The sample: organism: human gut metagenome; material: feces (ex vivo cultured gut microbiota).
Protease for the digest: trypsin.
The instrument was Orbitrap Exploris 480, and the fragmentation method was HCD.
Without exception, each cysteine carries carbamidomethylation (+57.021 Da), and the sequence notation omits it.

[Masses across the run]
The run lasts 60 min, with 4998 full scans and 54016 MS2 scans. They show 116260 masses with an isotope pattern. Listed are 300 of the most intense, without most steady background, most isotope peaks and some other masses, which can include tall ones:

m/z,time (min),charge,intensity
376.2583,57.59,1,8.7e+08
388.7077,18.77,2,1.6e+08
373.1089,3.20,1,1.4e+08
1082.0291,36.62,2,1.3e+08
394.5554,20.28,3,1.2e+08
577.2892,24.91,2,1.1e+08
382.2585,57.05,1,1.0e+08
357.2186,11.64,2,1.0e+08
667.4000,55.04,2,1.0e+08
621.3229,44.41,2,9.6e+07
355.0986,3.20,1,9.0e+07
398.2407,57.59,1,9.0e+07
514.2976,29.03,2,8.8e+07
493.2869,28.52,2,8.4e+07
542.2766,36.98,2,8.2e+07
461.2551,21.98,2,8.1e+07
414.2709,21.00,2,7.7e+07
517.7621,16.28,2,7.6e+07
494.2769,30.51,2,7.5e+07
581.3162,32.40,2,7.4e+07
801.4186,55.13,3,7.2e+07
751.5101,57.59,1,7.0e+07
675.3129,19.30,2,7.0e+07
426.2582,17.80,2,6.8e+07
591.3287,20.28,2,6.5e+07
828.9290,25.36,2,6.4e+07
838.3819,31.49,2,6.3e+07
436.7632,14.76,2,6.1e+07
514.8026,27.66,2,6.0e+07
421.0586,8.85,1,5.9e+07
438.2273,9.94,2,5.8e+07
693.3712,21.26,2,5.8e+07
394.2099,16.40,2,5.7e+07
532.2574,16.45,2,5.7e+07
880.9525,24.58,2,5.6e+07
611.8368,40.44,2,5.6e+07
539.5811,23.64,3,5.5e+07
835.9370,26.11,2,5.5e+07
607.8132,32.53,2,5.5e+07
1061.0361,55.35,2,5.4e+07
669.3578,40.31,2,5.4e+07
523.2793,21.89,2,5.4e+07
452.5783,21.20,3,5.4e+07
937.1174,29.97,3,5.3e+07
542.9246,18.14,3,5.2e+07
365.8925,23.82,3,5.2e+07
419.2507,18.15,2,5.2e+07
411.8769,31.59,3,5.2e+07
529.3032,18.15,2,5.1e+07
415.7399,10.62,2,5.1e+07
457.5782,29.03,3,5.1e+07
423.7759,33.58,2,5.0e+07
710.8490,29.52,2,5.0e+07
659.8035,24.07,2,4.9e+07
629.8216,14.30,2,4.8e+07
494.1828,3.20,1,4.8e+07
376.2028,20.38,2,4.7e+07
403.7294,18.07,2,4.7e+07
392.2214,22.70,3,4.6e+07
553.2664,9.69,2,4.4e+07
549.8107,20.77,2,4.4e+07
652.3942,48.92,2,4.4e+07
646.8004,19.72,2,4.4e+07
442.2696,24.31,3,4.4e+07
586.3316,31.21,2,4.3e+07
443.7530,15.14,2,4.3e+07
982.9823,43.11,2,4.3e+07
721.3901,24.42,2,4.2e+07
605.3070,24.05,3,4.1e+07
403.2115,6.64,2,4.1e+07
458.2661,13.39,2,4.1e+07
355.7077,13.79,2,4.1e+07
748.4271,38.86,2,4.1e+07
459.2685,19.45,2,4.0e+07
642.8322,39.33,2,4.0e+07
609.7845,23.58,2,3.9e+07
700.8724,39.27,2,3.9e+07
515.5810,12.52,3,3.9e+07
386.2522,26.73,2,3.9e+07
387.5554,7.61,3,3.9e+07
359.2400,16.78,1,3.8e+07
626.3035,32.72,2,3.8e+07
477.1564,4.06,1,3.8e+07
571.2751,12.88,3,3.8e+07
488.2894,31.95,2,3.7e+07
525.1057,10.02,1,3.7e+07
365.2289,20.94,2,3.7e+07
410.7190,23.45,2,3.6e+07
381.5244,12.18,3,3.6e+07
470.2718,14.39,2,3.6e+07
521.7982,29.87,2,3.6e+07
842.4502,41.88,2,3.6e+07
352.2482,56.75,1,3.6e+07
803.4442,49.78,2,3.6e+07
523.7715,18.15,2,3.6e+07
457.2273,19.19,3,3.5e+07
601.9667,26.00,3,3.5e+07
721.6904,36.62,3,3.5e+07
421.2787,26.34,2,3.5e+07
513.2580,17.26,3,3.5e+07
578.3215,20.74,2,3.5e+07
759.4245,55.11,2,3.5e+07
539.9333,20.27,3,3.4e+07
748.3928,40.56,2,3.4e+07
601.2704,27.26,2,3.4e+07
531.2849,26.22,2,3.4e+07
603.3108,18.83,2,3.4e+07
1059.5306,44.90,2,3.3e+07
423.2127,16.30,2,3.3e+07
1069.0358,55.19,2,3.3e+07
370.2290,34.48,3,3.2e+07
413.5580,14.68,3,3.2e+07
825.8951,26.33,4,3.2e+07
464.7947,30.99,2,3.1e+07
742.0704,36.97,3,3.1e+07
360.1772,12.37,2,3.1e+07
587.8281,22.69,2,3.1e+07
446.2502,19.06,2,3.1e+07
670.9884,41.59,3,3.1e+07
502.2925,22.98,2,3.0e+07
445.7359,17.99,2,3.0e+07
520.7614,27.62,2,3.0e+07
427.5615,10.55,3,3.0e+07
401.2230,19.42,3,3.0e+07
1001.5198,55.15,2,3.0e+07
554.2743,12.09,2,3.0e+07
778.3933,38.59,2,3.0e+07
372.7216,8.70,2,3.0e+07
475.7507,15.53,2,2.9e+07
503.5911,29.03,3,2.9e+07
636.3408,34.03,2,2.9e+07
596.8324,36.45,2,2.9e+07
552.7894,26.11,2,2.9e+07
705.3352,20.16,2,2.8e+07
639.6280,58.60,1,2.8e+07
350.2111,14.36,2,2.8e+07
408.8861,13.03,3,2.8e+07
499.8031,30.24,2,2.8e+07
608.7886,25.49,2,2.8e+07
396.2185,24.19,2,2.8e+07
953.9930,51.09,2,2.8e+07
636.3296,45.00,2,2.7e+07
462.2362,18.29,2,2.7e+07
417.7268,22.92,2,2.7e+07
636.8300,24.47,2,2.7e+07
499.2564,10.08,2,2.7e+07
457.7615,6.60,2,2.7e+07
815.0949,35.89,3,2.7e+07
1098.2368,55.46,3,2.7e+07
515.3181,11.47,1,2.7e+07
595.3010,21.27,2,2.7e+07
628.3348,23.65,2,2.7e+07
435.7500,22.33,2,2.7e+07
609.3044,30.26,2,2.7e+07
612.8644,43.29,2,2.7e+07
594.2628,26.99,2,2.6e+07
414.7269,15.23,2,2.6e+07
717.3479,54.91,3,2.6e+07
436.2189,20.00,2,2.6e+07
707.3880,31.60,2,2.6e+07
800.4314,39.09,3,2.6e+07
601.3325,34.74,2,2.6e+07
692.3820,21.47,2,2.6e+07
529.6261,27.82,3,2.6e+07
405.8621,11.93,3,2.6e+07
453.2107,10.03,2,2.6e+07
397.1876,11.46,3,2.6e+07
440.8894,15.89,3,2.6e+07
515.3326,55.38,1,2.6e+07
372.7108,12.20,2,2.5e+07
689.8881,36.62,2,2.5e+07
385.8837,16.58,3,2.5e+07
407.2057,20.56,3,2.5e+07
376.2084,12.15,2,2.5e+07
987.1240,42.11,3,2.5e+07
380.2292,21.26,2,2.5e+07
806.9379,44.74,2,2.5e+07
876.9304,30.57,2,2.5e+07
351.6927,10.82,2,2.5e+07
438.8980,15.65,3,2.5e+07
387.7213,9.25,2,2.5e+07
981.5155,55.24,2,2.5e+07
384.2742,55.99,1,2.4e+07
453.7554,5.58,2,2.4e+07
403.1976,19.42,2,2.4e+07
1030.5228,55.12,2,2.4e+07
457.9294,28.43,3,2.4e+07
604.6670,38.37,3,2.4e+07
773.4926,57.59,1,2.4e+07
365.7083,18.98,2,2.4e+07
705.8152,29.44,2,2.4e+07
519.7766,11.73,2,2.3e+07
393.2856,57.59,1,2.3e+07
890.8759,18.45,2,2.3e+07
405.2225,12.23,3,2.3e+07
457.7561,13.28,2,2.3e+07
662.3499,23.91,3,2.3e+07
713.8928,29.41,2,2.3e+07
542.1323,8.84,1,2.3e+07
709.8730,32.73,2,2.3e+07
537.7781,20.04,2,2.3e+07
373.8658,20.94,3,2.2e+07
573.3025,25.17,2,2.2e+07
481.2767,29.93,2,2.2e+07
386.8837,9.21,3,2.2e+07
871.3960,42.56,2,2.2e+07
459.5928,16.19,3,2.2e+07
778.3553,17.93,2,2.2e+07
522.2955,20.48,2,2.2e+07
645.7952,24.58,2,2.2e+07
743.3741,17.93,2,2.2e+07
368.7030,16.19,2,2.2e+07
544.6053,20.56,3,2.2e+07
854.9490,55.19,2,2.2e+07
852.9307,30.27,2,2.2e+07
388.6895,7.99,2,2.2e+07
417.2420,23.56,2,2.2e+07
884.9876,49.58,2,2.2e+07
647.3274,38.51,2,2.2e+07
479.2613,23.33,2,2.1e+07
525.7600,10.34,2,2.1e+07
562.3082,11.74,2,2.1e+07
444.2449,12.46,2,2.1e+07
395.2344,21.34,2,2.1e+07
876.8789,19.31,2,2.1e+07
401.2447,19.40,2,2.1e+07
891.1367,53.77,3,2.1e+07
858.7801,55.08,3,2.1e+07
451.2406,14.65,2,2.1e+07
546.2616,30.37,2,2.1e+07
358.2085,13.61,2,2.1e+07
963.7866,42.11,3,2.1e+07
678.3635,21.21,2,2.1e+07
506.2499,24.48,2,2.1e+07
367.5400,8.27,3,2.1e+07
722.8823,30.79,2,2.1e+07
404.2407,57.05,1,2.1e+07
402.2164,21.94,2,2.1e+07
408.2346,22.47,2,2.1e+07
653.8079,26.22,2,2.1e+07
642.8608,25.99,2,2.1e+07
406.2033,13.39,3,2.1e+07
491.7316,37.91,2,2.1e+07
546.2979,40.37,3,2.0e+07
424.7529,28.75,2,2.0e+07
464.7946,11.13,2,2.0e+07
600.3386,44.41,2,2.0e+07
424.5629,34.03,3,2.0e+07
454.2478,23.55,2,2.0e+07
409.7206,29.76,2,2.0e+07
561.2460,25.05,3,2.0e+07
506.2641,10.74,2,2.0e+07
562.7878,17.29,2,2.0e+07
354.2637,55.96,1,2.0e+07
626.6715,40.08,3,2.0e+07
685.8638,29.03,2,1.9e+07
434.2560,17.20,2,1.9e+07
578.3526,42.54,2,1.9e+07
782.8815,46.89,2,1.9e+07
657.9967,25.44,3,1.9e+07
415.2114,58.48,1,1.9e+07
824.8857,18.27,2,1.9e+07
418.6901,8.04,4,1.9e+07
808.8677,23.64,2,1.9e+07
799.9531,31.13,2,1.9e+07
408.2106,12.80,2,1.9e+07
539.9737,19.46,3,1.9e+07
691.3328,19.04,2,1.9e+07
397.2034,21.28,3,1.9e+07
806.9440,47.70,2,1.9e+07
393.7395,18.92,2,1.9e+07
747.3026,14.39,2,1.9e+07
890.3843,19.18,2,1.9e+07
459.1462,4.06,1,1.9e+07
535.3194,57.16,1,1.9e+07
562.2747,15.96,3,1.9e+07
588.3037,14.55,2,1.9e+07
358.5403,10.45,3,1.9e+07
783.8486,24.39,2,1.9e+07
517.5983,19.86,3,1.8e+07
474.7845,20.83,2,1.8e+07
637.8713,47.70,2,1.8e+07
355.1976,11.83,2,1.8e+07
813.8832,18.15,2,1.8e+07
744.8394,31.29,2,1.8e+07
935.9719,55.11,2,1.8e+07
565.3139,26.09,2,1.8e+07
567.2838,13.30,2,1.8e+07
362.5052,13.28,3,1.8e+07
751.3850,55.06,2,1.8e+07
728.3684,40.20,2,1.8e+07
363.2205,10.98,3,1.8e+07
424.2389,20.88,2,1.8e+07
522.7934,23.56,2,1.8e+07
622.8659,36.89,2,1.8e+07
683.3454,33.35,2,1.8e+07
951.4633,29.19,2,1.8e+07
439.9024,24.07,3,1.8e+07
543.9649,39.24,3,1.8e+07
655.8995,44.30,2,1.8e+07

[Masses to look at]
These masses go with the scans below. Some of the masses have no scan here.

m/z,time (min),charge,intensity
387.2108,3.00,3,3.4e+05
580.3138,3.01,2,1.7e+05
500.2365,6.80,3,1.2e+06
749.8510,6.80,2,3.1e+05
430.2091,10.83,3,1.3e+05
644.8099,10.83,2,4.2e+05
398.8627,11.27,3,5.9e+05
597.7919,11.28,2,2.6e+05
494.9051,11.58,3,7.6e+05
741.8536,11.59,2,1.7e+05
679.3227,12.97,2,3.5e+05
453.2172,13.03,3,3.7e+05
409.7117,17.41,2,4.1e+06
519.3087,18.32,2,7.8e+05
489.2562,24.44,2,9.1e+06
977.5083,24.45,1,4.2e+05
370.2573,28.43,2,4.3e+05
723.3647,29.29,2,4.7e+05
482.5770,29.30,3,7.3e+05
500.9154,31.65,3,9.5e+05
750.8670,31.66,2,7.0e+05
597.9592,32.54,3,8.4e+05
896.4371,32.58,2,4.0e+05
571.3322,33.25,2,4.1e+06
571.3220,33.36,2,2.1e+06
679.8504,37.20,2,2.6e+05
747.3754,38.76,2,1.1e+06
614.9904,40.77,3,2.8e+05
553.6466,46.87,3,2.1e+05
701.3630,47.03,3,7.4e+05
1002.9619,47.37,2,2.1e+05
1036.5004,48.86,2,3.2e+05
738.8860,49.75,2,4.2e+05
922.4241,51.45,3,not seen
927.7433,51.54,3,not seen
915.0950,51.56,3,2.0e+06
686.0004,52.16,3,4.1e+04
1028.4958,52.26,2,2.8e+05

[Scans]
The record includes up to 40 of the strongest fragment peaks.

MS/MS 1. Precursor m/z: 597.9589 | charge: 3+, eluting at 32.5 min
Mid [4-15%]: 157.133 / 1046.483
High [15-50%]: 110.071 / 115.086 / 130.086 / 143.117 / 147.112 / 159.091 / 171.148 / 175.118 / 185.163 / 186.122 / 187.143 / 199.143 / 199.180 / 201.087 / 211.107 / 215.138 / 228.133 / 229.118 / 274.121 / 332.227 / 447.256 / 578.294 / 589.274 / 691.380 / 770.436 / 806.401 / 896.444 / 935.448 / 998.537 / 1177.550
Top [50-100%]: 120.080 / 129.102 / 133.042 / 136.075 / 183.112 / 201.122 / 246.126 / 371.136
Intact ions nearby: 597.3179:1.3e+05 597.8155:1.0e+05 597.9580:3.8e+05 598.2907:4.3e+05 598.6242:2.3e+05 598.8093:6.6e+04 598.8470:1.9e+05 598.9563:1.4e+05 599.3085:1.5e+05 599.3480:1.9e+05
Annotated peaks: y1 +K (147.112) | y3 +GK (332.227) | y4 +D (447.256) | y5 +M (578.294) | y6 +I (691.380) | y7 +D (806.401) | y8 +E (935.448) | y10 +NQ (1177.550) | y10^2 (589.274) | b2 +EV (229.118) | y1-H2O (129.102) | y1-NH3 (130.086) | y9-NH3 (1046.483) | b2-H2O (211.107) | b3-H2O (371.136) | a2 (201.122) | Imm-C(cam) (133.042)
Candidates:
* EVCLLNQEDIMDGKK | confident, 99%

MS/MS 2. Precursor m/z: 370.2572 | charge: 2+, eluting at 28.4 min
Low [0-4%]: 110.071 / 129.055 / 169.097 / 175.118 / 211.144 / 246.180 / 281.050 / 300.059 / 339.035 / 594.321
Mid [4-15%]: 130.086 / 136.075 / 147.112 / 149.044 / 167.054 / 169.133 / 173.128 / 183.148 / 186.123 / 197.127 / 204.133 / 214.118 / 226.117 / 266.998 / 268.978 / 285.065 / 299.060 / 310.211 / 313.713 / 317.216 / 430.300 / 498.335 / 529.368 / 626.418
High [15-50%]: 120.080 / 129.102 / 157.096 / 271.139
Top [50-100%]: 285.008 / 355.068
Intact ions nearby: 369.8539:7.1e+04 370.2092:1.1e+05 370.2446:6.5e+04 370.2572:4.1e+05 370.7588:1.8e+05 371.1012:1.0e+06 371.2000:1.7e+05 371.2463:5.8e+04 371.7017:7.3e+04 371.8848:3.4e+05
Annotated peaks: y1 +K (147.112) | y2 +G (204.133) | y3 +I (317.216) | y4 +L (430.300) | y5 +V (529.368) | y6 +P (626.418) | y6^2 (313.713) | b2 +LP (211.144) | b3 +V (310.211) | y1-H2O (129.102) | y1-NH3 (130.086) | y2-H2O (186.123) | a2 (183.148)
Candidates:
* LPVLIGK | fairly confident, 90%
* PLVIIGK | doubtful, 5%
More than one sequence is compatible with the scan.

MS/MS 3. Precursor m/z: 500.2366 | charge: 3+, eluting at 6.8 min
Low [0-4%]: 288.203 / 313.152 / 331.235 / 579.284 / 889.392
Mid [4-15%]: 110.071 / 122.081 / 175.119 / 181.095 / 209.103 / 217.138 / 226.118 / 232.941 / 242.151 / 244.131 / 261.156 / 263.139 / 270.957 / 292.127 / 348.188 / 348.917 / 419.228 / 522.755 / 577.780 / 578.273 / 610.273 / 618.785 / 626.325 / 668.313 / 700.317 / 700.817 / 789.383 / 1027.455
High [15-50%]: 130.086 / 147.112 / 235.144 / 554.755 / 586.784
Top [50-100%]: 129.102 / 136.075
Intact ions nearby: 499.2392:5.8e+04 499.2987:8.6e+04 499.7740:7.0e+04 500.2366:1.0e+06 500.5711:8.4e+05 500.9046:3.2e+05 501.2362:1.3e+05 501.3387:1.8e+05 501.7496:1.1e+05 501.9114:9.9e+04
Annotated peaks: y1 +K (147.112) | y2 +N (261.156) | y3 +S (348.188) | y4 +A (419.228) | y10^2 (554.755) | y11^2 +Q (618.785) | y12^2 +Y (700.317) | b2 +VY (263.139) | y1-H2O (129.102) | y1-NH3 (130.086) | y2-NH3 (244.131) | y10-CH4SO^2 (522.755) | y11-CH4SO^2 (586.784) | y11-NH3^2 (610.273) | y12-CH4SO^2 (668.313) | a2 (235.144) | YQ internal (292.127) | Imm-Y (136.075) | y12^2 13C (700.817)
Candidates:
* VYQGEREM[+15.9949]AASNK | confident, 99%

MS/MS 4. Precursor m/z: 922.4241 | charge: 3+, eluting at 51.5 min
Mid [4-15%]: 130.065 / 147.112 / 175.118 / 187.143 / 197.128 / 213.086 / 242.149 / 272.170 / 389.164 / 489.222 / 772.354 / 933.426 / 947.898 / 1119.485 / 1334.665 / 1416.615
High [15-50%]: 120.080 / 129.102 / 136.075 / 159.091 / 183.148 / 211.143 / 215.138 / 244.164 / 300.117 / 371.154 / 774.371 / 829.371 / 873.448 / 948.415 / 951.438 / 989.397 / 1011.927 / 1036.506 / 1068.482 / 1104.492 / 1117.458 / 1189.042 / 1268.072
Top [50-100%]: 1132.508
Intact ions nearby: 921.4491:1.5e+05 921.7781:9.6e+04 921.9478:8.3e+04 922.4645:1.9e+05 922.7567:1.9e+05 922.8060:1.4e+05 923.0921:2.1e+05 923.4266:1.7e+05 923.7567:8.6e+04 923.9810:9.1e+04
Annotated peaks: y1 +R (175.118) | y2 +P (272.170) | y4 +GC (489.222) | y6 +PW (772.354) | y7 +G (829.371) | y8 +C (989.397) | y9 +Q (1117.458) | y11 +WI (1416.615) | y15^2 (947.898) | y16^2 +Q (1011.927) | y17^2 +L (1068.482) | y19^2 +GA (1132.508) | y20^2 +I (1189.042) | y22^2 +SA (1268.072) | b4 (389.164) | b2-H2O (213.086) | b3-H2O (300.117) | b4-H2O (371.154) | LQ internal (242.149) | Imm-W (159.091)
Candidates:
* ETSAIGALQVQNDWIQCGPWGCPR with a sodium ion in place of a proton (+21.982 Da); the site is not settled | fairly confident, 90%

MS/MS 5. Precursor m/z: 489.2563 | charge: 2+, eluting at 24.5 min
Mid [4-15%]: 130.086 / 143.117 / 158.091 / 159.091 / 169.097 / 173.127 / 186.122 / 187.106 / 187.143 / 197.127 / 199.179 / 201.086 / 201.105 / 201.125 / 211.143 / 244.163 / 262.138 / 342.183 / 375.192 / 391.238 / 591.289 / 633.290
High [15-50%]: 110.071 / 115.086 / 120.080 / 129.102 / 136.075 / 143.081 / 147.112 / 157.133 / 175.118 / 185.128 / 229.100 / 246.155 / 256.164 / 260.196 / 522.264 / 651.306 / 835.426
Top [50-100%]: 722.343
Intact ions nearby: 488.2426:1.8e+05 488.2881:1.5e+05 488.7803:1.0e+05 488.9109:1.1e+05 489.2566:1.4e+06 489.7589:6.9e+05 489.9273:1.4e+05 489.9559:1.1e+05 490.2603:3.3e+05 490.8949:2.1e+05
Annotated peaks: y1 +R (175.118) | y2 +A (246.155) | y4 +FE (522.264) | y5 +E (651.306) | y6 +A (722.343) | y7 +I (835.426) | b2 +AA (143.081) | b3 +I (256.164) | y1-NH3 (158.091) | y5-H2O (633.290) | a2 (115.086) | AI-CO internal (157.133) | AI internal (185.128) | AE internal (201.086) | Imm-F (120.080)
Candidates:
* AAIAEFEAR | confident, 99%

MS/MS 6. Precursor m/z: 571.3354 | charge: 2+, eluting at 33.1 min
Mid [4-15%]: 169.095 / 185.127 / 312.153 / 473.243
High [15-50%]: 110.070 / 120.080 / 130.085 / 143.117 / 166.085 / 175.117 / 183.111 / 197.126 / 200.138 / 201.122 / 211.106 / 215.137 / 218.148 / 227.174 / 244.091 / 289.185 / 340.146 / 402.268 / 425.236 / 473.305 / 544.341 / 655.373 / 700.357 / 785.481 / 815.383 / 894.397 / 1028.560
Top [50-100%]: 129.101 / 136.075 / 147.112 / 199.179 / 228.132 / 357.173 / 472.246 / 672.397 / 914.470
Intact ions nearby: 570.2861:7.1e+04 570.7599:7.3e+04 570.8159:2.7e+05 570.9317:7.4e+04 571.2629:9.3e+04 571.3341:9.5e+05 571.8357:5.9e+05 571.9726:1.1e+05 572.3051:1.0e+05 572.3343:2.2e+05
Annotated peaks: y1 +K (147.112) | y2 +A (218.148) | y3 +A (289.185) | y4 +L (402.268) | y5 +A (473.305) | y6 +A (544.341) | y7 +Q (672.397) | y8 +I (785.481) | y10 +NE (1028.560) | b2 +LN (228.132) | b3 +E (357.173) | y1-H2O (129.101) | y1-NH3 (130.085) | y2-NH3 (201.122) | y7-NH3 (655.373) | b2-NH3 (211.106) | b3-NH3 (340.146) | a2 (200.138) | AL internal (185.127) | NE internal (244.091)
Candidates:
* LNEIQAALAAK | confident, 99%

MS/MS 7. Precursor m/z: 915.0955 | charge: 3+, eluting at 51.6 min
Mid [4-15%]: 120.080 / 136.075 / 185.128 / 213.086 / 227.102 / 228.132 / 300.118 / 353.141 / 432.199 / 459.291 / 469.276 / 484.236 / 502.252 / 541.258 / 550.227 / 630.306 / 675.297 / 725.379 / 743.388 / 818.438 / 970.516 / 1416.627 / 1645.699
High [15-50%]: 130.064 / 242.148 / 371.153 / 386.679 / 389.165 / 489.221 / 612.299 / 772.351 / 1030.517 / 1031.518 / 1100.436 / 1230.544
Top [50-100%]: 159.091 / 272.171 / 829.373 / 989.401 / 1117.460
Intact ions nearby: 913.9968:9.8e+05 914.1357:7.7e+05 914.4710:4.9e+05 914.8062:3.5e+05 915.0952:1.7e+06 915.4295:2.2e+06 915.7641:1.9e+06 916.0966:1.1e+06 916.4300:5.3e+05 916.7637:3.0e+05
Compared with scan 4, the neutral mass is about 21.99 Da lighter. The peaks in common include scan 4's b4, y2, y4, y6, y7, y8, y9 and y11.
Annotated peaks: y2 +PR (272.171) | y3 +C (432.199) | y4 +G (489.221) | y5 +W (675.297) | y6 +P (772.351) | y6^2 (386.679) | y7 +G (829.373) | y8 +C (989.401) | y9 +Q (1117.460) | y10 +I (1230.544) | y11 +W (1416.627) | y13 +ND (1645.699) | b4 (389.165) | b5 +I (502.252) | b7 +GA (630.306) | b8 +L (743.388) | b10 +QV (970.516) | y9-NH3 (1100.436) | b2-H2O (213.086) | b3-H2O (300.118) | b4-H2O (371.153) | b5-H2O (484.236) | b6-H2O (541.258) | b7-H2O (612.299) | b8-H2O (725.379) | AI internal (185.128) | QV internal (228.132) | LQ internal (242.148) | LQVQ internal (469.276) | Imm-W (159.091)
Candidates:
* ETSAIGALQVQNDWIQCGPWGCPR | confident, 99%

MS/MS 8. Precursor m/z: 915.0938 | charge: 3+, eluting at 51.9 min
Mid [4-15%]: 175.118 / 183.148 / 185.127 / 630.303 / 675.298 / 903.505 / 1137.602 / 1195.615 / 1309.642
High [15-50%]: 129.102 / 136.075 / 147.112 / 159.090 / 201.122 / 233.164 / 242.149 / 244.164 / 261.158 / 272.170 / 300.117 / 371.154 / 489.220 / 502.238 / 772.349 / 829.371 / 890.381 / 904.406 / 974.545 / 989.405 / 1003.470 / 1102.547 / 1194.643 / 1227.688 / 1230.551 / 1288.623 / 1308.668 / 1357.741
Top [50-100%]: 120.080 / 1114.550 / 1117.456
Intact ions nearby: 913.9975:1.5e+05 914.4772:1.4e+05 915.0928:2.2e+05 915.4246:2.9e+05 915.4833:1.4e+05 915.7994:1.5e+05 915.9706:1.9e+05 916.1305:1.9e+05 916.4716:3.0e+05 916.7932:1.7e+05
The same precursor as scan 7 and at about the same time. The peaks in common include scan 7's y2, y4, y5, y6, y7, y8, y9 and y10.
Annotated peaks: y1 +R (175.118) | y2 +P (272.170) | y4 +GC (489.220) | y5 +W (675.298) | y6 +P (772.349) | y7 +G (829.371) | y8 +C (989.405) | y9 +Q (1117.456) | y10 +I (1230.551) | b7 (630.303) | b3-H2O (300.117) | b4-H2O (371.154) | b13-H2O (1309.642) | AIG internal (242.149) | Imm-W (159.090)
Candidates:
* ETSAIGALQVQNDWIQCGPWGCPR | fairly confident, 90%
Probable co-eluting peptide: FLFNNGYADQITSVLK, charge 2, m/z 915.48; its peaks: y1 (147.112) | b2 (261.158) | y8 (903.505) | y9 (974.545) | y10 (1137.602) | y12 (1308.668)

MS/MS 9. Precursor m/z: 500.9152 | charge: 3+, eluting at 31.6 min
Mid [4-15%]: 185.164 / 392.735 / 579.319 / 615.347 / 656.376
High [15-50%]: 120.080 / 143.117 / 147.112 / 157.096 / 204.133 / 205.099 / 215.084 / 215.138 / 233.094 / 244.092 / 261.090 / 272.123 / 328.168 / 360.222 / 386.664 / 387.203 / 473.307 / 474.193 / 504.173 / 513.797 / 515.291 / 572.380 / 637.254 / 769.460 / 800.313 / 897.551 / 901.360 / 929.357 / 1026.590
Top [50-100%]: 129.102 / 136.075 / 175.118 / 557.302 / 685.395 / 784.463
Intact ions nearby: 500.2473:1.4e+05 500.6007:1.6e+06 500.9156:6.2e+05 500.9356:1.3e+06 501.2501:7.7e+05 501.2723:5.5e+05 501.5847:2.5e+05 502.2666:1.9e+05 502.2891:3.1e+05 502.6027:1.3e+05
Annotated peaks: y1 +K (147.112) | y2 +G (204.133) | y4 +GV (360.222) | y5 +L (473.307) | y6 +V (572.380) | b4 (474.193) | b5 +Y (637.254) | b6 +Y (800.313) | b7 +E (929.357) | y1-H2O (129.102) | a7 (901.360) | Imm-Y (136.075)
Candidates:
* SDRDYYEVLGVGK | confident, 99%
Probable co-eluting peptide: VGDAMEIVGIKPDR, charge 3, m/z 500.60; its peaks: b2 (157.096) | y1 (175.118) | b3 (272.123) | y4 (515.291) | y6 (685.395) | y7 (784.463) | y8 (897.551) | y9 (1026.590)

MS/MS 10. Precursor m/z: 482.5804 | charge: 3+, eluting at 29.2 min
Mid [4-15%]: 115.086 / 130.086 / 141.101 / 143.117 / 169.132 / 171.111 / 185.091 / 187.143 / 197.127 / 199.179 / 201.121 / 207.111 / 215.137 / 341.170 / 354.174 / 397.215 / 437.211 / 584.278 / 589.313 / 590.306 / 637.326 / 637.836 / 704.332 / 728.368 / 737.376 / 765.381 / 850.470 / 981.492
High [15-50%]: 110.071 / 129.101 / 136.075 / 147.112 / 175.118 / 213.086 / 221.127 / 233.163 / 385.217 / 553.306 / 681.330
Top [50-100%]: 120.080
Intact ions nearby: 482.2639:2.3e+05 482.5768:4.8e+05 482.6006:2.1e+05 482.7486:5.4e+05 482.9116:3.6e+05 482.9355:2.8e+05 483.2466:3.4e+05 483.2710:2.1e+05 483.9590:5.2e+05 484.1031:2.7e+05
Annotated peaks: y1 +R (175.118) | y3 +FD (437.211) | y4 +F (584.278) | y5 +P (681.330) | y5^2 (341.170) | b5 (385.217) | b7 +PA (553.306) | b9 +PD (765.381) | Imm-F (120.080)
Candidates:
* KAAGGPAPDPFFDR | fairly confident, 90%

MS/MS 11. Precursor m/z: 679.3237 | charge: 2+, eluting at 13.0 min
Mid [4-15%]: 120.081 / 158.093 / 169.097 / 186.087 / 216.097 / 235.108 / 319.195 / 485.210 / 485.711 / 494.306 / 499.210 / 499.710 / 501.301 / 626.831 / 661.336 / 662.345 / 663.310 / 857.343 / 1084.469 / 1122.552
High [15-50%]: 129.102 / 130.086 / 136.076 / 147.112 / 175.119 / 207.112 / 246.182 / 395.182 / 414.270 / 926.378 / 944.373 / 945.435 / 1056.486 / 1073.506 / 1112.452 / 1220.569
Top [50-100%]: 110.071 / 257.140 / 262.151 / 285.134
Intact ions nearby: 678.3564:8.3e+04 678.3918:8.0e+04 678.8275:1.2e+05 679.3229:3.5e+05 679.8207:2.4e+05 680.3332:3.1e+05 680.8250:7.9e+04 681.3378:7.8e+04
Annotated peaks: y1 +K (147.112) | y2 +V (246.182) | y4 +PA (414.270) | y5 +S (501.301) | y9 (945.435) | y10 +Q (1073.506) | y11 +F (1220.569) | b2 +HF (285.134) | b7 (857.343) | b8 +S (944.373) | b10 +PA (1112.452) | y1-H2O (129.102) | y1-NH3 (130.086) | y10-NH3 (1056.486) | b3-H2O (395.182) | a2 (257.140) | a10 (1084.469) | QG-CO internal (158.093) | PA internal (169.097) | QG internal (186.087) | Imm-H (110.071) | Imm-F (120.081)
Candidates:
* HFQGEEESPAVK | confident, 99%

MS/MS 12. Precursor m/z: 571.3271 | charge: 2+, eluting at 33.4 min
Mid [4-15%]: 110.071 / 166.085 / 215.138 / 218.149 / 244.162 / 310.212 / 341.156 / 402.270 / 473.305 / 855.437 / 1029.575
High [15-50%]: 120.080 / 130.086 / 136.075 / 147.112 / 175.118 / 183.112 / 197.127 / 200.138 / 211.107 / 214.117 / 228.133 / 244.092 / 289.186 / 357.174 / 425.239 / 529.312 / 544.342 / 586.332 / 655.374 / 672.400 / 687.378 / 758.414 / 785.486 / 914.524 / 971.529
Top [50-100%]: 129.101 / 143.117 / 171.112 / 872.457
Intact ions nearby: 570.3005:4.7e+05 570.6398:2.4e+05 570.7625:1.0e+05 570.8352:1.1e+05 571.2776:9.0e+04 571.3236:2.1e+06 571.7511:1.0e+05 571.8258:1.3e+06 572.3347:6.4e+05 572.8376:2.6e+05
Same precursor as scan 6 and at about the same time. Shared peaks include that scan's y1, y2, y3, y4, y5, y6, y7 and y8.
Annotated peaks: y1 +K (147.112) | y2 +A (218.149) | y3 +A (289.186) | y4 +L (402.270) | y5 +A (473.305) | y6 +A (544.342) | y7 +Q (672.400) | y8 +I (785.486) | y9 +E (914.524) | b2 +LN (228.133) | b3 +E (357.174) | y1-H2O (129.101) | y1-NH3 (130.086) | y7-NH3 (655.374) | b2-NH3 (211.107) | a2 (200.138)
Candidates:
* LNEIQAALAAK | fairly confident, 90%
Probable co-eluting peptide: GLVNATGPWVK, charge 2, m/z 571.32; its peaks: b2 (171.112) | y4 (529.312) | y5 (586.332) | y6 (687.378) | y7 (758.414) | y8 (872.457) | y9 (971.529)

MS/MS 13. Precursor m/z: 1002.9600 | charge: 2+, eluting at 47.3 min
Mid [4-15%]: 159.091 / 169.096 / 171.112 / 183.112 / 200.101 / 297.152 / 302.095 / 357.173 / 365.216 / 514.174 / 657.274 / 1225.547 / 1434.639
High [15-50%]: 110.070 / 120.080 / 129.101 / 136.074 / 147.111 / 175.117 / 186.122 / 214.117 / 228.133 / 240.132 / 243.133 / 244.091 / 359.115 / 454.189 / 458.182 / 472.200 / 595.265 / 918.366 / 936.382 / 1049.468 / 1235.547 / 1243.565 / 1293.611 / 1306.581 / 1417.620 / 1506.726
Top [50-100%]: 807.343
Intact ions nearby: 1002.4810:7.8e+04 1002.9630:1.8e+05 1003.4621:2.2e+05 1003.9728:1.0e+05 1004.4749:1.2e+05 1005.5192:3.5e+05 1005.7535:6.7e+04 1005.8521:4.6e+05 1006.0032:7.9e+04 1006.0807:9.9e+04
Annotated peaks: y1 +K (147.111) | y3 +AF (365.216) | y5 +DD (595.265) | y7 +PD (807.343) | y8 +E (936.382) | y9 +L (1049.468) | y10 +W (1235.547) | y11 +A (1306.581) | y12 +Q (1434.639) | b2 +IG (171.112) | b3 +G (228.133) | b4 +E (357.173) | b5 +D (472.200) | y1-H2O (129.101) | y8-H2O (918.366) | y12-NH3 (1417.620) | b5-H2O (454.189) | QA internal (200.101) | LE internal (243.133) | GGE internal (244.091) | GED internal (302.095) | GGED internal (359.115) | PDDDA internal (514.174) | Imm-F (120.080) | Imm-W (159.091)
Candidates:
* IGGEDVQAWLEPDDDAFK | confident, 99%

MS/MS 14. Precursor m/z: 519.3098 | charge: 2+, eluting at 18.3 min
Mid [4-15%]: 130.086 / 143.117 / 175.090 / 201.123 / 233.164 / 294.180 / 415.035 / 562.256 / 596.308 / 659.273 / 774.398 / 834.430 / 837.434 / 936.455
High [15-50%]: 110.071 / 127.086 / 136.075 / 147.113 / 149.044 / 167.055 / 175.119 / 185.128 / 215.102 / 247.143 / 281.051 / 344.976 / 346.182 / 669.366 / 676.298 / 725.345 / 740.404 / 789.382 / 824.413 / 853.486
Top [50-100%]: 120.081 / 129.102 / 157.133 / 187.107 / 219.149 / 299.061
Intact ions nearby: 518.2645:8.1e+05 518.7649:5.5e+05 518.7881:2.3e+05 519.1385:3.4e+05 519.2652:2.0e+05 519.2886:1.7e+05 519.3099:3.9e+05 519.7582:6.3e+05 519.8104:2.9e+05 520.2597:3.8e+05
Annotated peaks: y1 +K (147.113) | y7 (669.366) | y8 +A (740.404) | y9 +I (853.486) | b2 +AL (185.128) | y1-H2O (129.102) | y1-NH3 (130.086) | y2-NH3 (187.107) | a2 (157.133) | Imm-H (110.071)
Candidates:
* ALIAGGHTLGK | fairly confident, 85%
* anything else | doubtful, 15%

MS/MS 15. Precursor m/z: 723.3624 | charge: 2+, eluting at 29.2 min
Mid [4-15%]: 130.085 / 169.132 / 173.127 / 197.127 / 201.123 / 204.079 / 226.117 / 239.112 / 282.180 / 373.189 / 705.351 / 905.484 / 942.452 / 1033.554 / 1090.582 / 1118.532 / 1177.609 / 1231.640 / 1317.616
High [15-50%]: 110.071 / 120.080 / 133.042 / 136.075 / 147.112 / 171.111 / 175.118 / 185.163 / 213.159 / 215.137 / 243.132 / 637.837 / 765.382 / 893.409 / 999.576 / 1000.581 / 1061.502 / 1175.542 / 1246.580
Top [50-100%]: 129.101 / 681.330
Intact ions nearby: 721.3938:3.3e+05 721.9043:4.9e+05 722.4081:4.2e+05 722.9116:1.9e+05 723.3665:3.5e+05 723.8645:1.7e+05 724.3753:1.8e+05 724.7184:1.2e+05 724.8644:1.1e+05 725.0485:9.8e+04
The same neutral mass as scan 10, in a different charge state and at about the same time. The peaks in common include that scan's b9, y1 and y5.
Annotated peaks: y1 +R (175.118) | y5 (681.330) | y7 +PD (893.409) | y9 +PA (1061.502) | y10 +G (1118.532) | y11 +G (1175.542) | y12 +A (1246.580) | y13 +A (1317.616) | b9 (765.382) | GPA internal (226.117) | Imm-F (120.080)
Candidates:
* KAAGGPAPDPFFDR | confident, 99%

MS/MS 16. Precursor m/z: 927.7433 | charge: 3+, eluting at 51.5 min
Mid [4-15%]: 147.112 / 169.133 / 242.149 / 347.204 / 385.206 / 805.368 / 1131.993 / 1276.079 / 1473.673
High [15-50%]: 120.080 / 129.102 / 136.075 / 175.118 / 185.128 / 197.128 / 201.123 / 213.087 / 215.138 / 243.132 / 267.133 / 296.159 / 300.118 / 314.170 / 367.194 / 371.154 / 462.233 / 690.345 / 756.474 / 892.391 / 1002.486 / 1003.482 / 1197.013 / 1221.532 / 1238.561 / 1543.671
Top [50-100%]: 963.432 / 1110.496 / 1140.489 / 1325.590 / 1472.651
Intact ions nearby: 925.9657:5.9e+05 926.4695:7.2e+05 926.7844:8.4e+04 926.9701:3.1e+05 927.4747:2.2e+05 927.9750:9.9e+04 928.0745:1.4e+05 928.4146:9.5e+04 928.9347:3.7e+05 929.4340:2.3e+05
Annotated peaks: nothing assigned
Candidates: not identified

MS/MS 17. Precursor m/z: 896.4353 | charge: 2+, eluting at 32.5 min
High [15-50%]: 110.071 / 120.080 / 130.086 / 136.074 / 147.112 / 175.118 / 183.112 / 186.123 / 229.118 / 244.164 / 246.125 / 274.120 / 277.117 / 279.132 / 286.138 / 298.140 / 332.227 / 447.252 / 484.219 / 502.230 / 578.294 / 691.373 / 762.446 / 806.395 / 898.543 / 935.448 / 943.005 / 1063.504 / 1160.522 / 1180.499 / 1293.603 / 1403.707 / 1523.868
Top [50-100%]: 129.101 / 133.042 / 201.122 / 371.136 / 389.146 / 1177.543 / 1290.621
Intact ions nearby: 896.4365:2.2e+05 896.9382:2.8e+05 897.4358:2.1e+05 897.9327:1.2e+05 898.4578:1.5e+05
Same neutral mass as scan 1, at another charge and at about the same time. Recurring here: that scan's y1, y3, y4, y5, y6, y7, y8 and y10.
Annotated peaks: y1 +K (147.112) | y3 +GK (332.227) | y4 +D (447.252) | y5 +M (578.294) | y6 +I (691.373) | y7 +D (806.395) | y8 +E (935.448) | y9 +Q (1063.504) | y10 +N (1177.543) | y11 +L (1290.621) | y12 +L (1403.707) | b2 +EV (229.118) | b3 +C (389.146) | b4 +L (502.230) | y1-H2O (129.101) | y1-NH3 (130.086) | y10-NH3 (1160.522) | b3-H2O (371.136) | b4-H2O (484.219) | a2 (201.122) | GK internal (186.123) | CL-CO internal (246.125) | CL internal (274.120) | Imm-C(cam) (133.042)
Candidates:
* EVCLLNQEDIMDGKK | confident, 99%

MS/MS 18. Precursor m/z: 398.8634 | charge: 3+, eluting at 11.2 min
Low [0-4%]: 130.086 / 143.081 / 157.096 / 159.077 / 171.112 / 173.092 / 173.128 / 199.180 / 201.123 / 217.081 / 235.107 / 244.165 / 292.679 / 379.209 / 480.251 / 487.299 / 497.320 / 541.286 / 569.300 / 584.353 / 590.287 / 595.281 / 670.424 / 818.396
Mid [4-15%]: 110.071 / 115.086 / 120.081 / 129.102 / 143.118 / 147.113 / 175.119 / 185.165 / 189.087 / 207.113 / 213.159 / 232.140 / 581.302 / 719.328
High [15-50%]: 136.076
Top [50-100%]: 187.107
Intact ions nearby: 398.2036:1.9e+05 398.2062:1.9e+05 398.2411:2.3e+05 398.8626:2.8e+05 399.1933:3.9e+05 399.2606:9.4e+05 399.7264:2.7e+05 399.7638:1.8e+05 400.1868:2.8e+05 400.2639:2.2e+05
Annotated peaks: y1 +R (175.119) | y5 (590.287) | y6 +E (719.328) | y7 +V (818.396) | b2 +AA (143.081) | a2 (115.086) | Imm-Y (136.076)
Candidates:
* AAYAVEDDGKR | confident, 99%

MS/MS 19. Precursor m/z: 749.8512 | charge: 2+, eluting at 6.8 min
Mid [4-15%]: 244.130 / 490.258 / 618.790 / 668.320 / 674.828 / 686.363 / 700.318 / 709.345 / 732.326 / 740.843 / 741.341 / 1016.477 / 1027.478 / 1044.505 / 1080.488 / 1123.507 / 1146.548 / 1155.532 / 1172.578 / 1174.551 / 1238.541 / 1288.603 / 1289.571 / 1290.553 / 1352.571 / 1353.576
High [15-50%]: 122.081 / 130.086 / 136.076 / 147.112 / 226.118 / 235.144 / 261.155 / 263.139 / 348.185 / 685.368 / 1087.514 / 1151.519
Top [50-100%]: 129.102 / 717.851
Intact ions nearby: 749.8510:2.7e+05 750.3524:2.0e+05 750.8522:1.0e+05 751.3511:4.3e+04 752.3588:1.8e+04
Same neutral mass as scan 3, at another charge and at about the same time. Shared peaks include that scan's b2, y1, y2, y3, y11^2 and y12^2.
Annotated peaks: y1 +K (147.112) | y2 +N (261.155) | y3 +S (348.185) | y5 +AA (490.258) | y11^2 (618.790) | y12^2 +Y (700.318) | b2 +VY (263.139) | b9 (1080.488) | b10 +A (1151.519) | b11 +S (1238.541) | b12 +N (1352.571) | y1-H2O (129.102) | y1-NH3 (130.086) | y2-NH3 (244.130) | y10-CH4SO (1044.505) | y12-CH4SO^2 (668.320) | b9-CH4SO (1016.477) | b10-CH4SO (1087.514) | b11-CH4SO (1174.551) | a2 (235.144) | prec-CH4SO^2 (717.851) | prec-H2O^2 (740.843) | prec-NH3^2 (741.341) | Imm-Y (136.076) | b12 13C (1353.576)
Candidates:
* VYQGEREM[+15.9949]AASNK | confident, 99%

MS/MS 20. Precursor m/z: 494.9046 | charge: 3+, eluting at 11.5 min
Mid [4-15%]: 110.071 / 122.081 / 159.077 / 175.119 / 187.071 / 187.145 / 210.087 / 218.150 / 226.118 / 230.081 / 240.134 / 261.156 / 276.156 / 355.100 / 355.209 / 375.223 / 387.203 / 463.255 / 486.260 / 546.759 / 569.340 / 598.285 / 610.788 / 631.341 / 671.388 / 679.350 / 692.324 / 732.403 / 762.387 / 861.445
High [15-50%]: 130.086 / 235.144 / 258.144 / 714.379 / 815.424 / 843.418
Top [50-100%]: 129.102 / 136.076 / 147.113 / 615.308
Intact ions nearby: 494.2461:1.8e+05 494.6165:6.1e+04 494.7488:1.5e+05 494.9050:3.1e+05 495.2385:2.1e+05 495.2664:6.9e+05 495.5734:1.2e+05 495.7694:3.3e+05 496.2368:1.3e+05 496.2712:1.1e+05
Against scan 19, this peptide measures about 16.00 Da lighter. The peaks in common include that scan's y1 and y2. Shifted by that mass, divided by the ion's charge: scan 19's y11^2 to 610.788, y12^2 to 692.324.
Annotated peaks: y1 +K (147.113) | y2 +N (261.156) | y10^2 (546.759) | y11^2 +Q (610.788) | y12^2 +Y (692.324) | y1-H2O (129.102) | y1-NH3 (130.086) | a2 (235.144) | Imm-Y (136.076)
Candidates:
* VYQGEREMAASNK | fairly confident, 90%

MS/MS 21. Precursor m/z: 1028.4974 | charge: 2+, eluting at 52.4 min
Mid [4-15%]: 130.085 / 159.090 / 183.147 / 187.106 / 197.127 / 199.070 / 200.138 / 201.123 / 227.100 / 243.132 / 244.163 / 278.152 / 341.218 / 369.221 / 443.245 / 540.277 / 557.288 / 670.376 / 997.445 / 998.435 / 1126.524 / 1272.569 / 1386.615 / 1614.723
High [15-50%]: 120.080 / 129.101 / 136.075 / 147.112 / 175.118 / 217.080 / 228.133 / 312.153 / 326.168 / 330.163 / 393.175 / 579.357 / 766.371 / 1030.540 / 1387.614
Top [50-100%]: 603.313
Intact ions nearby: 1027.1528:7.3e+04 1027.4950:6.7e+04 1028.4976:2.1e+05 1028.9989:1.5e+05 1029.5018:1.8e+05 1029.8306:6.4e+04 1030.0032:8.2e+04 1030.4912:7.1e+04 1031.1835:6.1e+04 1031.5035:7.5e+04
Annotated peaks: y1 +K (147.112) | y2 +M (278.152) | y3 +D (393.175) | y5 +PL (603.313) | y6 +Y (766.371) | y8 +CA (997.445) | y10 +FQ (1272.569) | y11 +N (1386.615) | b2 +DT (217.080) | b3 +I (330.163) | b4 +L (443.245) | b5 +N (557.288) | b6 +I (670.376) | y1-H2O (129.101) | y1-NH3 (130.085) | b2-H2O (199.070) | b3-H2O (312.153) | LN-CO internal (200.138) | LN internal (228.133) | PLD internal (326.168) | ILN internal (341.218) | Imm-F (120.080) | Imm-Y (136.075) | y11 13C (1387.614)
Candidates:
* DTILNINFQCAYPLDMK | confident, 99%

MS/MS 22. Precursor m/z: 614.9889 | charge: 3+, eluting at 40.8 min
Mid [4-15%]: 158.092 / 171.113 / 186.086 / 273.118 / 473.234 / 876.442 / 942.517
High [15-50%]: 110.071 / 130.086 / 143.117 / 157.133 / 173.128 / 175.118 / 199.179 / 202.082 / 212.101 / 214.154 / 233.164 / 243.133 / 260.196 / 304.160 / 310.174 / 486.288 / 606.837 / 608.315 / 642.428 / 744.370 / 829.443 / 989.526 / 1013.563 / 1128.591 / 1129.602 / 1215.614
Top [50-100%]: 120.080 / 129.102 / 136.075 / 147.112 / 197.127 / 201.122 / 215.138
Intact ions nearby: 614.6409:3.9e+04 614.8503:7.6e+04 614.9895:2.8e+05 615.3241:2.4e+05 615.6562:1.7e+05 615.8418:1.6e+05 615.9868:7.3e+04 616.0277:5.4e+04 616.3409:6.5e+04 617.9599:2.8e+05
Annotated peaks: y1 +K (147.112) | y2 +Y (310.174) | y3 +Y (473.234) | y6 +DKL (829.443) | y7 +I (942.517) | y8 +A (1013.563) | y9 +D (1128.591) | y10 +S (1215.614) | y10^2 (608.315) | y13^2 +SNA (744.370) | b2 +EL (243.133) | y1-H2O (129.102) | y1-NH3 (130.086) | a2 (215.138) | SNA internal (273.118) | Imm-Y (136.075) | y9 13C (1129.602)
Candidates:
* ELISNASDAIDKLYYK | confident, 99%

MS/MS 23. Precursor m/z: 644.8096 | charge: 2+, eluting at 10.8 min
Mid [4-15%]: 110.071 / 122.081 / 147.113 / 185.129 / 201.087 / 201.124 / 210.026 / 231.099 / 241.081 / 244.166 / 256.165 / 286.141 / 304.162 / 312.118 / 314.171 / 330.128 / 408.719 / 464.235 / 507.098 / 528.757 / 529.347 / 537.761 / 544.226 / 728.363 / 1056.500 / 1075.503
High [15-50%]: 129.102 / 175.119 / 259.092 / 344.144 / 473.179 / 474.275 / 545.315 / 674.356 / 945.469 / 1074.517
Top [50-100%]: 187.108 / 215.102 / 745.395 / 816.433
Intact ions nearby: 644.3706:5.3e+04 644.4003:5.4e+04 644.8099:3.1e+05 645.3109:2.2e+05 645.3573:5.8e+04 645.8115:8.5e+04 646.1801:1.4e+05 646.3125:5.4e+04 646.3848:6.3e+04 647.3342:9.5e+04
Annotated peaks: y1 +R (175.119) | y4 +GNK (474.275) | y5 +A (545.315) | y6 +E (674.356) | y7 +A (745.395) | y8 +A (816.433) | y8^2 (408.719) | y9 +E (945.469) | y10 +E (1074.517) | y10^2 (537.761) | b2 +DV (215.102) | b3 +E (344.144) | b5 +EA (544.226) | y7-NH3 (728.363) | y9-H2O^2 (464.235) | y10-H2O (1056.500) | y10-H2O^2 (528.757) | a2 (187.108) | EA internal (201.087) | EE-CO internal (231.099) | EE-H2O internal (241.081) | EE internal (259.092) | EEA-H2O internal (312.118) | EEA internal (330.128)
Candidates:
* DVEEAAEAGNKR | confident, 99%

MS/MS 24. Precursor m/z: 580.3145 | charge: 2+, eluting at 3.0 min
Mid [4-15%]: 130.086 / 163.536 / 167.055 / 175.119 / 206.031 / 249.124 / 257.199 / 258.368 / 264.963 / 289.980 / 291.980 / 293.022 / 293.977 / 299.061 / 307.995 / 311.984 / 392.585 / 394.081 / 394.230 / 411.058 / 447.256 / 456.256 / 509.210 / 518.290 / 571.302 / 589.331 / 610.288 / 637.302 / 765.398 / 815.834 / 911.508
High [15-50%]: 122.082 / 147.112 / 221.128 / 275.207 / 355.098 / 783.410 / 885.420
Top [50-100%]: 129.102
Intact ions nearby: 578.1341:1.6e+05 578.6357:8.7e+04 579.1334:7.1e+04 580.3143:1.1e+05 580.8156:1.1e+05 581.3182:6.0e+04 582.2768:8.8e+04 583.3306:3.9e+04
Annotated peaks: y1 +K (147.112) | y2 +K (275.207) | y4 +GD (447.256) | y5 +A (518.290) | y6 +A (589.331) | y8 +GH (783.410) | y9 +K (911.508) | y9^2 (456.256) | b2 +TF (249.124) | b5 +KGH (571.302) | b9 (885.420) | y1-H2O (129.102) | y1-NH3 (130.086) | y2-H2O (257.199) | y8-H2O (765.398) | a2 (221.128)
Candidates:
* TFKGHAAGDKK | confident, 99%

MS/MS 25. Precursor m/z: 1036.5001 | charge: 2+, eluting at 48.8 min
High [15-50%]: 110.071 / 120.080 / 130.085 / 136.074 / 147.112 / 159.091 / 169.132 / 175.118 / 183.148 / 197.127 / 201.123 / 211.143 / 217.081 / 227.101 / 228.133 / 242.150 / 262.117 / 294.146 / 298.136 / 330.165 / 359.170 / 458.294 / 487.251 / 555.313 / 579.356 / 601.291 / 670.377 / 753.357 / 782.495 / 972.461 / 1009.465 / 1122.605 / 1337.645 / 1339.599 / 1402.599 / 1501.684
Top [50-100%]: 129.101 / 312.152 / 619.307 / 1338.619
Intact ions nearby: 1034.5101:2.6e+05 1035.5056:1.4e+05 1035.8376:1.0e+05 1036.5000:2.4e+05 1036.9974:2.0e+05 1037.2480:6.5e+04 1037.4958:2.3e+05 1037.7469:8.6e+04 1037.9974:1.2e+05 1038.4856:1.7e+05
Against scan 21, the neutral mass is about 16.01 Da heavier. Recurring here: that scan's b2, b3, b6 and y1. Shifted by that mass: that scan's y5 to 619.307, y11 to 1402.599.
Annotated peaks: y1 +K (147.112) | y2 +M[+15.9949] (294.146) | y5 +PLD (619.307) | y11 (1402.599) | b2 +DT (217.081) | b3 +I (330.165) | b6 +LNI (670.377) | y1-H2O (129.101) | y1-NH3 (130.085) | y5-CH4SO (555.313) | y5-H2O (601.291) | b3-H2O (312.152) | Imm-F (120.080) | Imm-Y (136.074)
Candidates:
* DTILNINFQCAYPLDM[+15.9949]K | fairly confident, 90%

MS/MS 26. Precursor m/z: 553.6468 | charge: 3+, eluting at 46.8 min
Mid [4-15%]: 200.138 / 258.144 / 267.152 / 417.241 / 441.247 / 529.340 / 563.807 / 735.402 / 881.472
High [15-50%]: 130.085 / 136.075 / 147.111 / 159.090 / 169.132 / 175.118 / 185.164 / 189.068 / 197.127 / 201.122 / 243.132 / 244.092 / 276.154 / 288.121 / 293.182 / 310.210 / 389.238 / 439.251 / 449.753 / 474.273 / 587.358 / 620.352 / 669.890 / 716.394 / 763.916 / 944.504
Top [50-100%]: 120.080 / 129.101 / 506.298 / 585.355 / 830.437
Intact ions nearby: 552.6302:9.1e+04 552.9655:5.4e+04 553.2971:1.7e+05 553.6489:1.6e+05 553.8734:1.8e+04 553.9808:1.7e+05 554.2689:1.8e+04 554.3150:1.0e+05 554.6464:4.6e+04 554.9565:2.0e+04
Annotated peaks: y1 +K (147.111) | y2 +E (276.154) | y3 +L (389.238) | y5 +PV (585.355) | y5^2 (293.182) | y6 +M (716.394) | y8 +DI (944.504) | b4 (474.273) | b5 +I (587.358) | b7 +QD (830.437) | y1-H2O (129.101) | y1-NH3 (130.085) | y2-H2O (258.144) | PVL internal (310.210) | PVLE internal (439.251) | IMPV internal (441.247)
Candidates:
* KITMIQDIMPVLEK | confident, 99%

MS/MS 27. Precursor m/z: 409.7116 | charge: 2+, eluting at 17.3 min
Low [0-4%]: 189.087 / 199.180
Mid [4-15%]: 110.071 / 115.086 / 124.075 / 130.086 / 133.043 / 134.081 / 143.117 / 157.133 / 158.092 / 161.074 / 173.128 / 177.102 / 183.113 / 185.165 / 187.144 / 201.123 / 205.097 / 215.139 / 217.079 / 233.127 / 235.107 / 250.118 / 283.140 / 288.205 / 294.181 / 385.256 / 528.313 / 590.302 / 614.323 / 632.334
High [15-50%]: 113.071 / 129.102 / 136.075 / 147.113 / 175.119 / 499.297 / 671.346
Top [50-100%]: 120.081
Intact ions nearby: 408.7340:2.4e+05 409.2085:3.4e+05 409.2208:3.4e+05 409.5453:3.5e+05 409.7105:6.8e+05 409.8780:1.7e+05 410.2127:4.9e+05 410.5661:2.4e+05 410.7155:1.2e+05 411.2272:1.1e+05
Annotated peaks: y1 +R (175.119) | y2 +I (288.205) | y3 +P (385.256) | y4 +N (499.297) | y5 +D (614.323) | y6 +G (671.346) | b2 +FG (205.097) | y1-NH3 (158.092) | a2 (177.102) | Imm-F (120.081)
Candidates:
* FGDNPIR | confident, 99%

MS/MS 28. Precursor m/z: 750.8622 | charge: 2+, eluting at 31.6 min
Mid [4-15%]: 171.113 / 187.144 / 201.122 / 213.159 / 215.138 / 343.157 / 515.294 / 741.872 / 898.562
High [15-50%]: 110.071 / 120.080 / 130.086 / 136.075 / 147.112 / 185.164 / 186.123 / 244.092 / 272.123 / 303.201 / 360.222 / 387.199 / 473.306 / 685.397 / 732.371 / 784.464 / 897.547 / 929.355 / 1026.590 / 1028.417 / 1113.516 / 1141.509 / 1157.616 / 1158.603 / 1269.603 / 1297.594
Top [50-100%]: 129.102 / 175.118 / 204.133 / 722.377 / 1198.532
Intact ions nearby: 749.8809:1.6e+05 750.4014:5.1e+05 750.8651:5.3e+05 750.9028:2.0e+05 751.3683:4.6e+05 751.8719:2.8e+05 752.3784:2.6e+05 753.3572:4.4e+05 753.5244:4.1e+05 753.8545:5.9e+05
Same neutral mass as scan 9, at another charge and at about the same time. Recurring here: scan 9's b7, y1, y2, y4 and y5.
Annotated peaks: y1 +K (147.112) | y2 +G (204.133) | y3 +V (303.201) | y4 +G (360.222) | y5 +L (473.306) | b7 (929.355) | b8 +V (1028.417) | b9 +L (1141.509) | b10 +G (1198.532) | b11 +V (1297.594) | y1-H2O (129.102) | y1-NH3 (130.086) | y2-H2O (186.123) | a9 (1113.516) | a11 (1269.603) | Imm-Y (136.075)
Candidates:
* SDRDYYEVLGVGK | fairly confident, 90%
Probable co-eluting peptide: VGDAMEIVGIKPDR, charge 2, m/z 750.40; its peaks: y1 (175.118) | b3 (272.123) | b4 (343.157) | y3 (387.199) | y4 (515.294) | y6 (685.397) | y7 (784.464) | y8 (897.547) | y9 (1026.590)

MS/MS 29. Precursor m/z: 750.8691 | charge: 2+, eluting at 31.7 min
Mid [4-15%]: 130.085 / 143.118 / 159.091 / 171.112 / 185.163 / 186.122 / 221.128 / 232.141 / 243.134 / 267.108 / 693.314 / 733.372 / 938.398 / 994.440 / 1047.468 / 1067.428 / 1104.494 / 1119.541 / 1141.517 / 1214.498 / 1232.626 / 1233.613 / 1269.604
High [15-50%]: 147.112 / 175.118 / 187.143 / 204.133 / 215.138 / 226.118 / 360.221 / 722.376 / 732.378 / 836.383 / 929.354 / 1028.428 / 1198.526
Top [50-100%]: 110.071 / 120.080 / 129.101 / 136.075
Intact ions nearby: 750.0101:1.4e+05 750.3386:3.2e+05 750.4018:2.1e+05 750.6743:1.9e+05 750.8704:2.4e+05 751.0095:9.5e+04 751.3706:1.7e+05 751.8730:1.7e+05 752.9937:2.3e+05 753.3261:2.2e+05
The same neutral mass as scan 9, at another charge and at about the same time. Shared peaks include scan 9's b7, y1, y2 and y4.
Annotated peaks: y1 +K (147.112) | y2 +G (204.133) | y4 +GV (360.221) | b7 (929.354) | b8 +V (1028.428) | b9 +L (1141.517) | b10 +G (1198.526) | y1-H2O (129.101) | y1-NH3 (130.085) | y2-H2O (186.122) | Imm-Y (136.075)
Candidates:
* SDRDYYEVLGVGK | confident, 99%

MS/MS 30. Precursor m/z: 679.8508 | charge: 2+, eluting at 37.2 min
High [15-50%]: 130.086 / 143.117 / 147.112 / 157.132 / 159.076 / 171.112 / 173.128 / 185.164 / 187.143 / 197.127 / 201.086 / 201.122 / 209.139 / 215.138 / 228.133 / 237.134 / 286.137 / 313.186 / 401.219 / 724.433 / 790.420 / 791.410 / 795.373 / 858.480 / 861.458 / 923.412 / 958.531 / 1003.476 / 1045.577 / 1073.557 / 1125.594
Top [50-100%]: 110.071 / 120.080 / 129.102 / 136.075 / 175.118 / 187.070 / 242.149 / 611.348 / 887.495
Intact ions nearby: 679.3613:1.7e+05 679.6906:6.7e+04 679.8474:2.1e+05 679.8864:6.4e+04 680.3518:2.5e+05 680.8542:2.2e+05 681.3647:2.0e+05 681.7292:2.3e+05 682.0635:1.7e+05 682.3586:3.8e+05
Annotated peaks: y1 +R (175.118) | y5 (611.348) | y6 +I (724.433) | y7 +Y (887.495) | y8 +A (958.531) | y9 +D (1073.557) | b2 +DA (187.070) | b3 +V (286.137) | a2 (159.076) | Imm-Y (136.075)
Candidates:
* DAVDAYIPIPER | confident, 99%

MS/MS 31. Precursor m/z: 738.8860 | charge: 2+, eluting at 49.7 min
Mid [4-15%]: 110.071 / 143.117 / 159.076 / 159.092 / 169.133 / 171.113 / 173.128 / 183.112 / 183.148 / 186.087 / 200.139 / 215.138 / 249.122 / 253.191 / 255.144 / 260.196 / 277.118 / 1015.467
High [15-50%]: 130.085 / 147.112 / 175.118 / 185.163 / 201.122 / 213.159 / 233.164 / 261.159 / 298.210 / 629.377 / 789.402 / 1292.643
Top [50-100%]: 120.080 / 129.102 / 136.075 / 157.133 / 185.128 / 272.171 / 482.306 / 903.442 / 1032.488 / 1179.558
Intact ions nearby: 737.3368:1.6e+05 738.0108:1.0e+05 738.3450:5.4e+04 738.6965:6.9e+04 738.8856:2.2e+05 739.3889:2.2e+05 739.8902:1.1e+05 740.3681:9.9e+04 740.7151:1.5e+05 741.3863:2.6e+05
Annotated peaks: y1 +R (175.118) | y2 +P (272.171) | y4 +PI (482.306) | y5 +F (629.377) | y6 +C (789.402) | y7 +N (903.442) | y8 +E (1032.488) | y9 +F (1179.558) | y10 +L (1292.643) | b2 +LA (185.128) | b3 +L (298.210) | y2-NH3 (255.144) | y8-NH3 (1015.467) | a2 (157.133) | LF-CO internal (233.164) | FE-CO internal (249.122) | LF internal (261.159) | FE internal (277.118) | Imm-F (120.080)
Candidates:
* LALFENCFPIPR | confident, 99%

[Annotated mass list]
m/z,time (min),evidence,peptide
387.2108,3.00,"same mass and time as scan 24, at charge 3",TFKGHAAGDKK
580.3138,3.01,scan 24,TFKGHAAGDKK
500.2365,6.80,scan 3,VYQGEREM[+15.9949]AASNK
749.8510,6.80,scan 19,VYQGEREM[+15.9949]AASNK
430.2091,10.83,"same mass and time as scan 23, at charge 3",DVEEAAEAGNKR
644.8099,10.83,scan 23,DVEEAAEAGNKR
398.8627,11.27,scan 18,AAYAVEDDGKR
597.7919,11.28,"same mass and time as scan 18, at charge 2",AAYAVEDDGKR
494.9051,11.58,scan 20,VYQGEREMAASNK
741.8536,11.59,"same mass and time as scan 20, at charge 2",VYQGEREMAASNK
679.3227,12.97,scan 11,HFQGEEESPAVK
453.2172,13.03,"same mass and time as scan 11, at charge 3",HFQGEEESPAVK
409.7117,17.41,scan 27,FGDNPIR
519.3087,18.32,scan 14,ALIAGGHTLGK
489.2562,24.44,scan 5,AAIAEFEAR
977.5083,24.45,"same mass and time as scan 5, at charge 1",AAIAEFEAR
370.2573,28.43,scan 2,LPVLIGK
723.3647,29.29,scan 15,KAAGGPAPDPFFDR
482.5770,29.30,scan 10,KAAGGPAPDPFFDR
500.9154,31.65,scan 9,SDRDYYEVLGVGK
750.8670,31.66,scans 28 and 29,SDRDYYEVLGVGK
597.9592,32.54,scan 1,EVCLLNQEDIMDGKK
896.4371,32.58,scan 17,EVCLLNQEDIMDGKK
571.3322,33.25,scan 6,LNEIQAALAAK
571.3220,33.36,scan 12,LNEIQAALAAK
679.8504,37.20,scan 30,DAVDAYIPIPER
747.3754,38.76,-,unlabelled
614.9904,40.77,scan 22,ELISNASDAIDKLYYK
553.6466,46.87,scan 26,KITMIQDIMPVLEK
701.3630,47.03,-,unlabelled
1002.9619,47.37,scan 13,IGGEDVQAWLEPDDDAFK
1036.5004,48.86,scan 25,DTILNINFQCAYPLDM[+15.9949]K
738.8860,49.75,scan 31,LALFENCFPIPR
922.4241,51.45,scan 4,"ETSAIGALQVQNDWIQCGPWGCPR, carrying a sodium ion in place of a proton (+21.982 Da) at an undetermined site"
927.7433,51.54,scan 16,unlabelled
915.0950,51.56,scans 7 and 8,ETSAIGALQVQNDWIQCGPWGCPR
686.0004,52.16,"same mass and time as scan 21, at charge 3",DTILNINFQCAYPLDMK
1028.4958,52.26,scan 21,DTILNINFQCAYPLDMK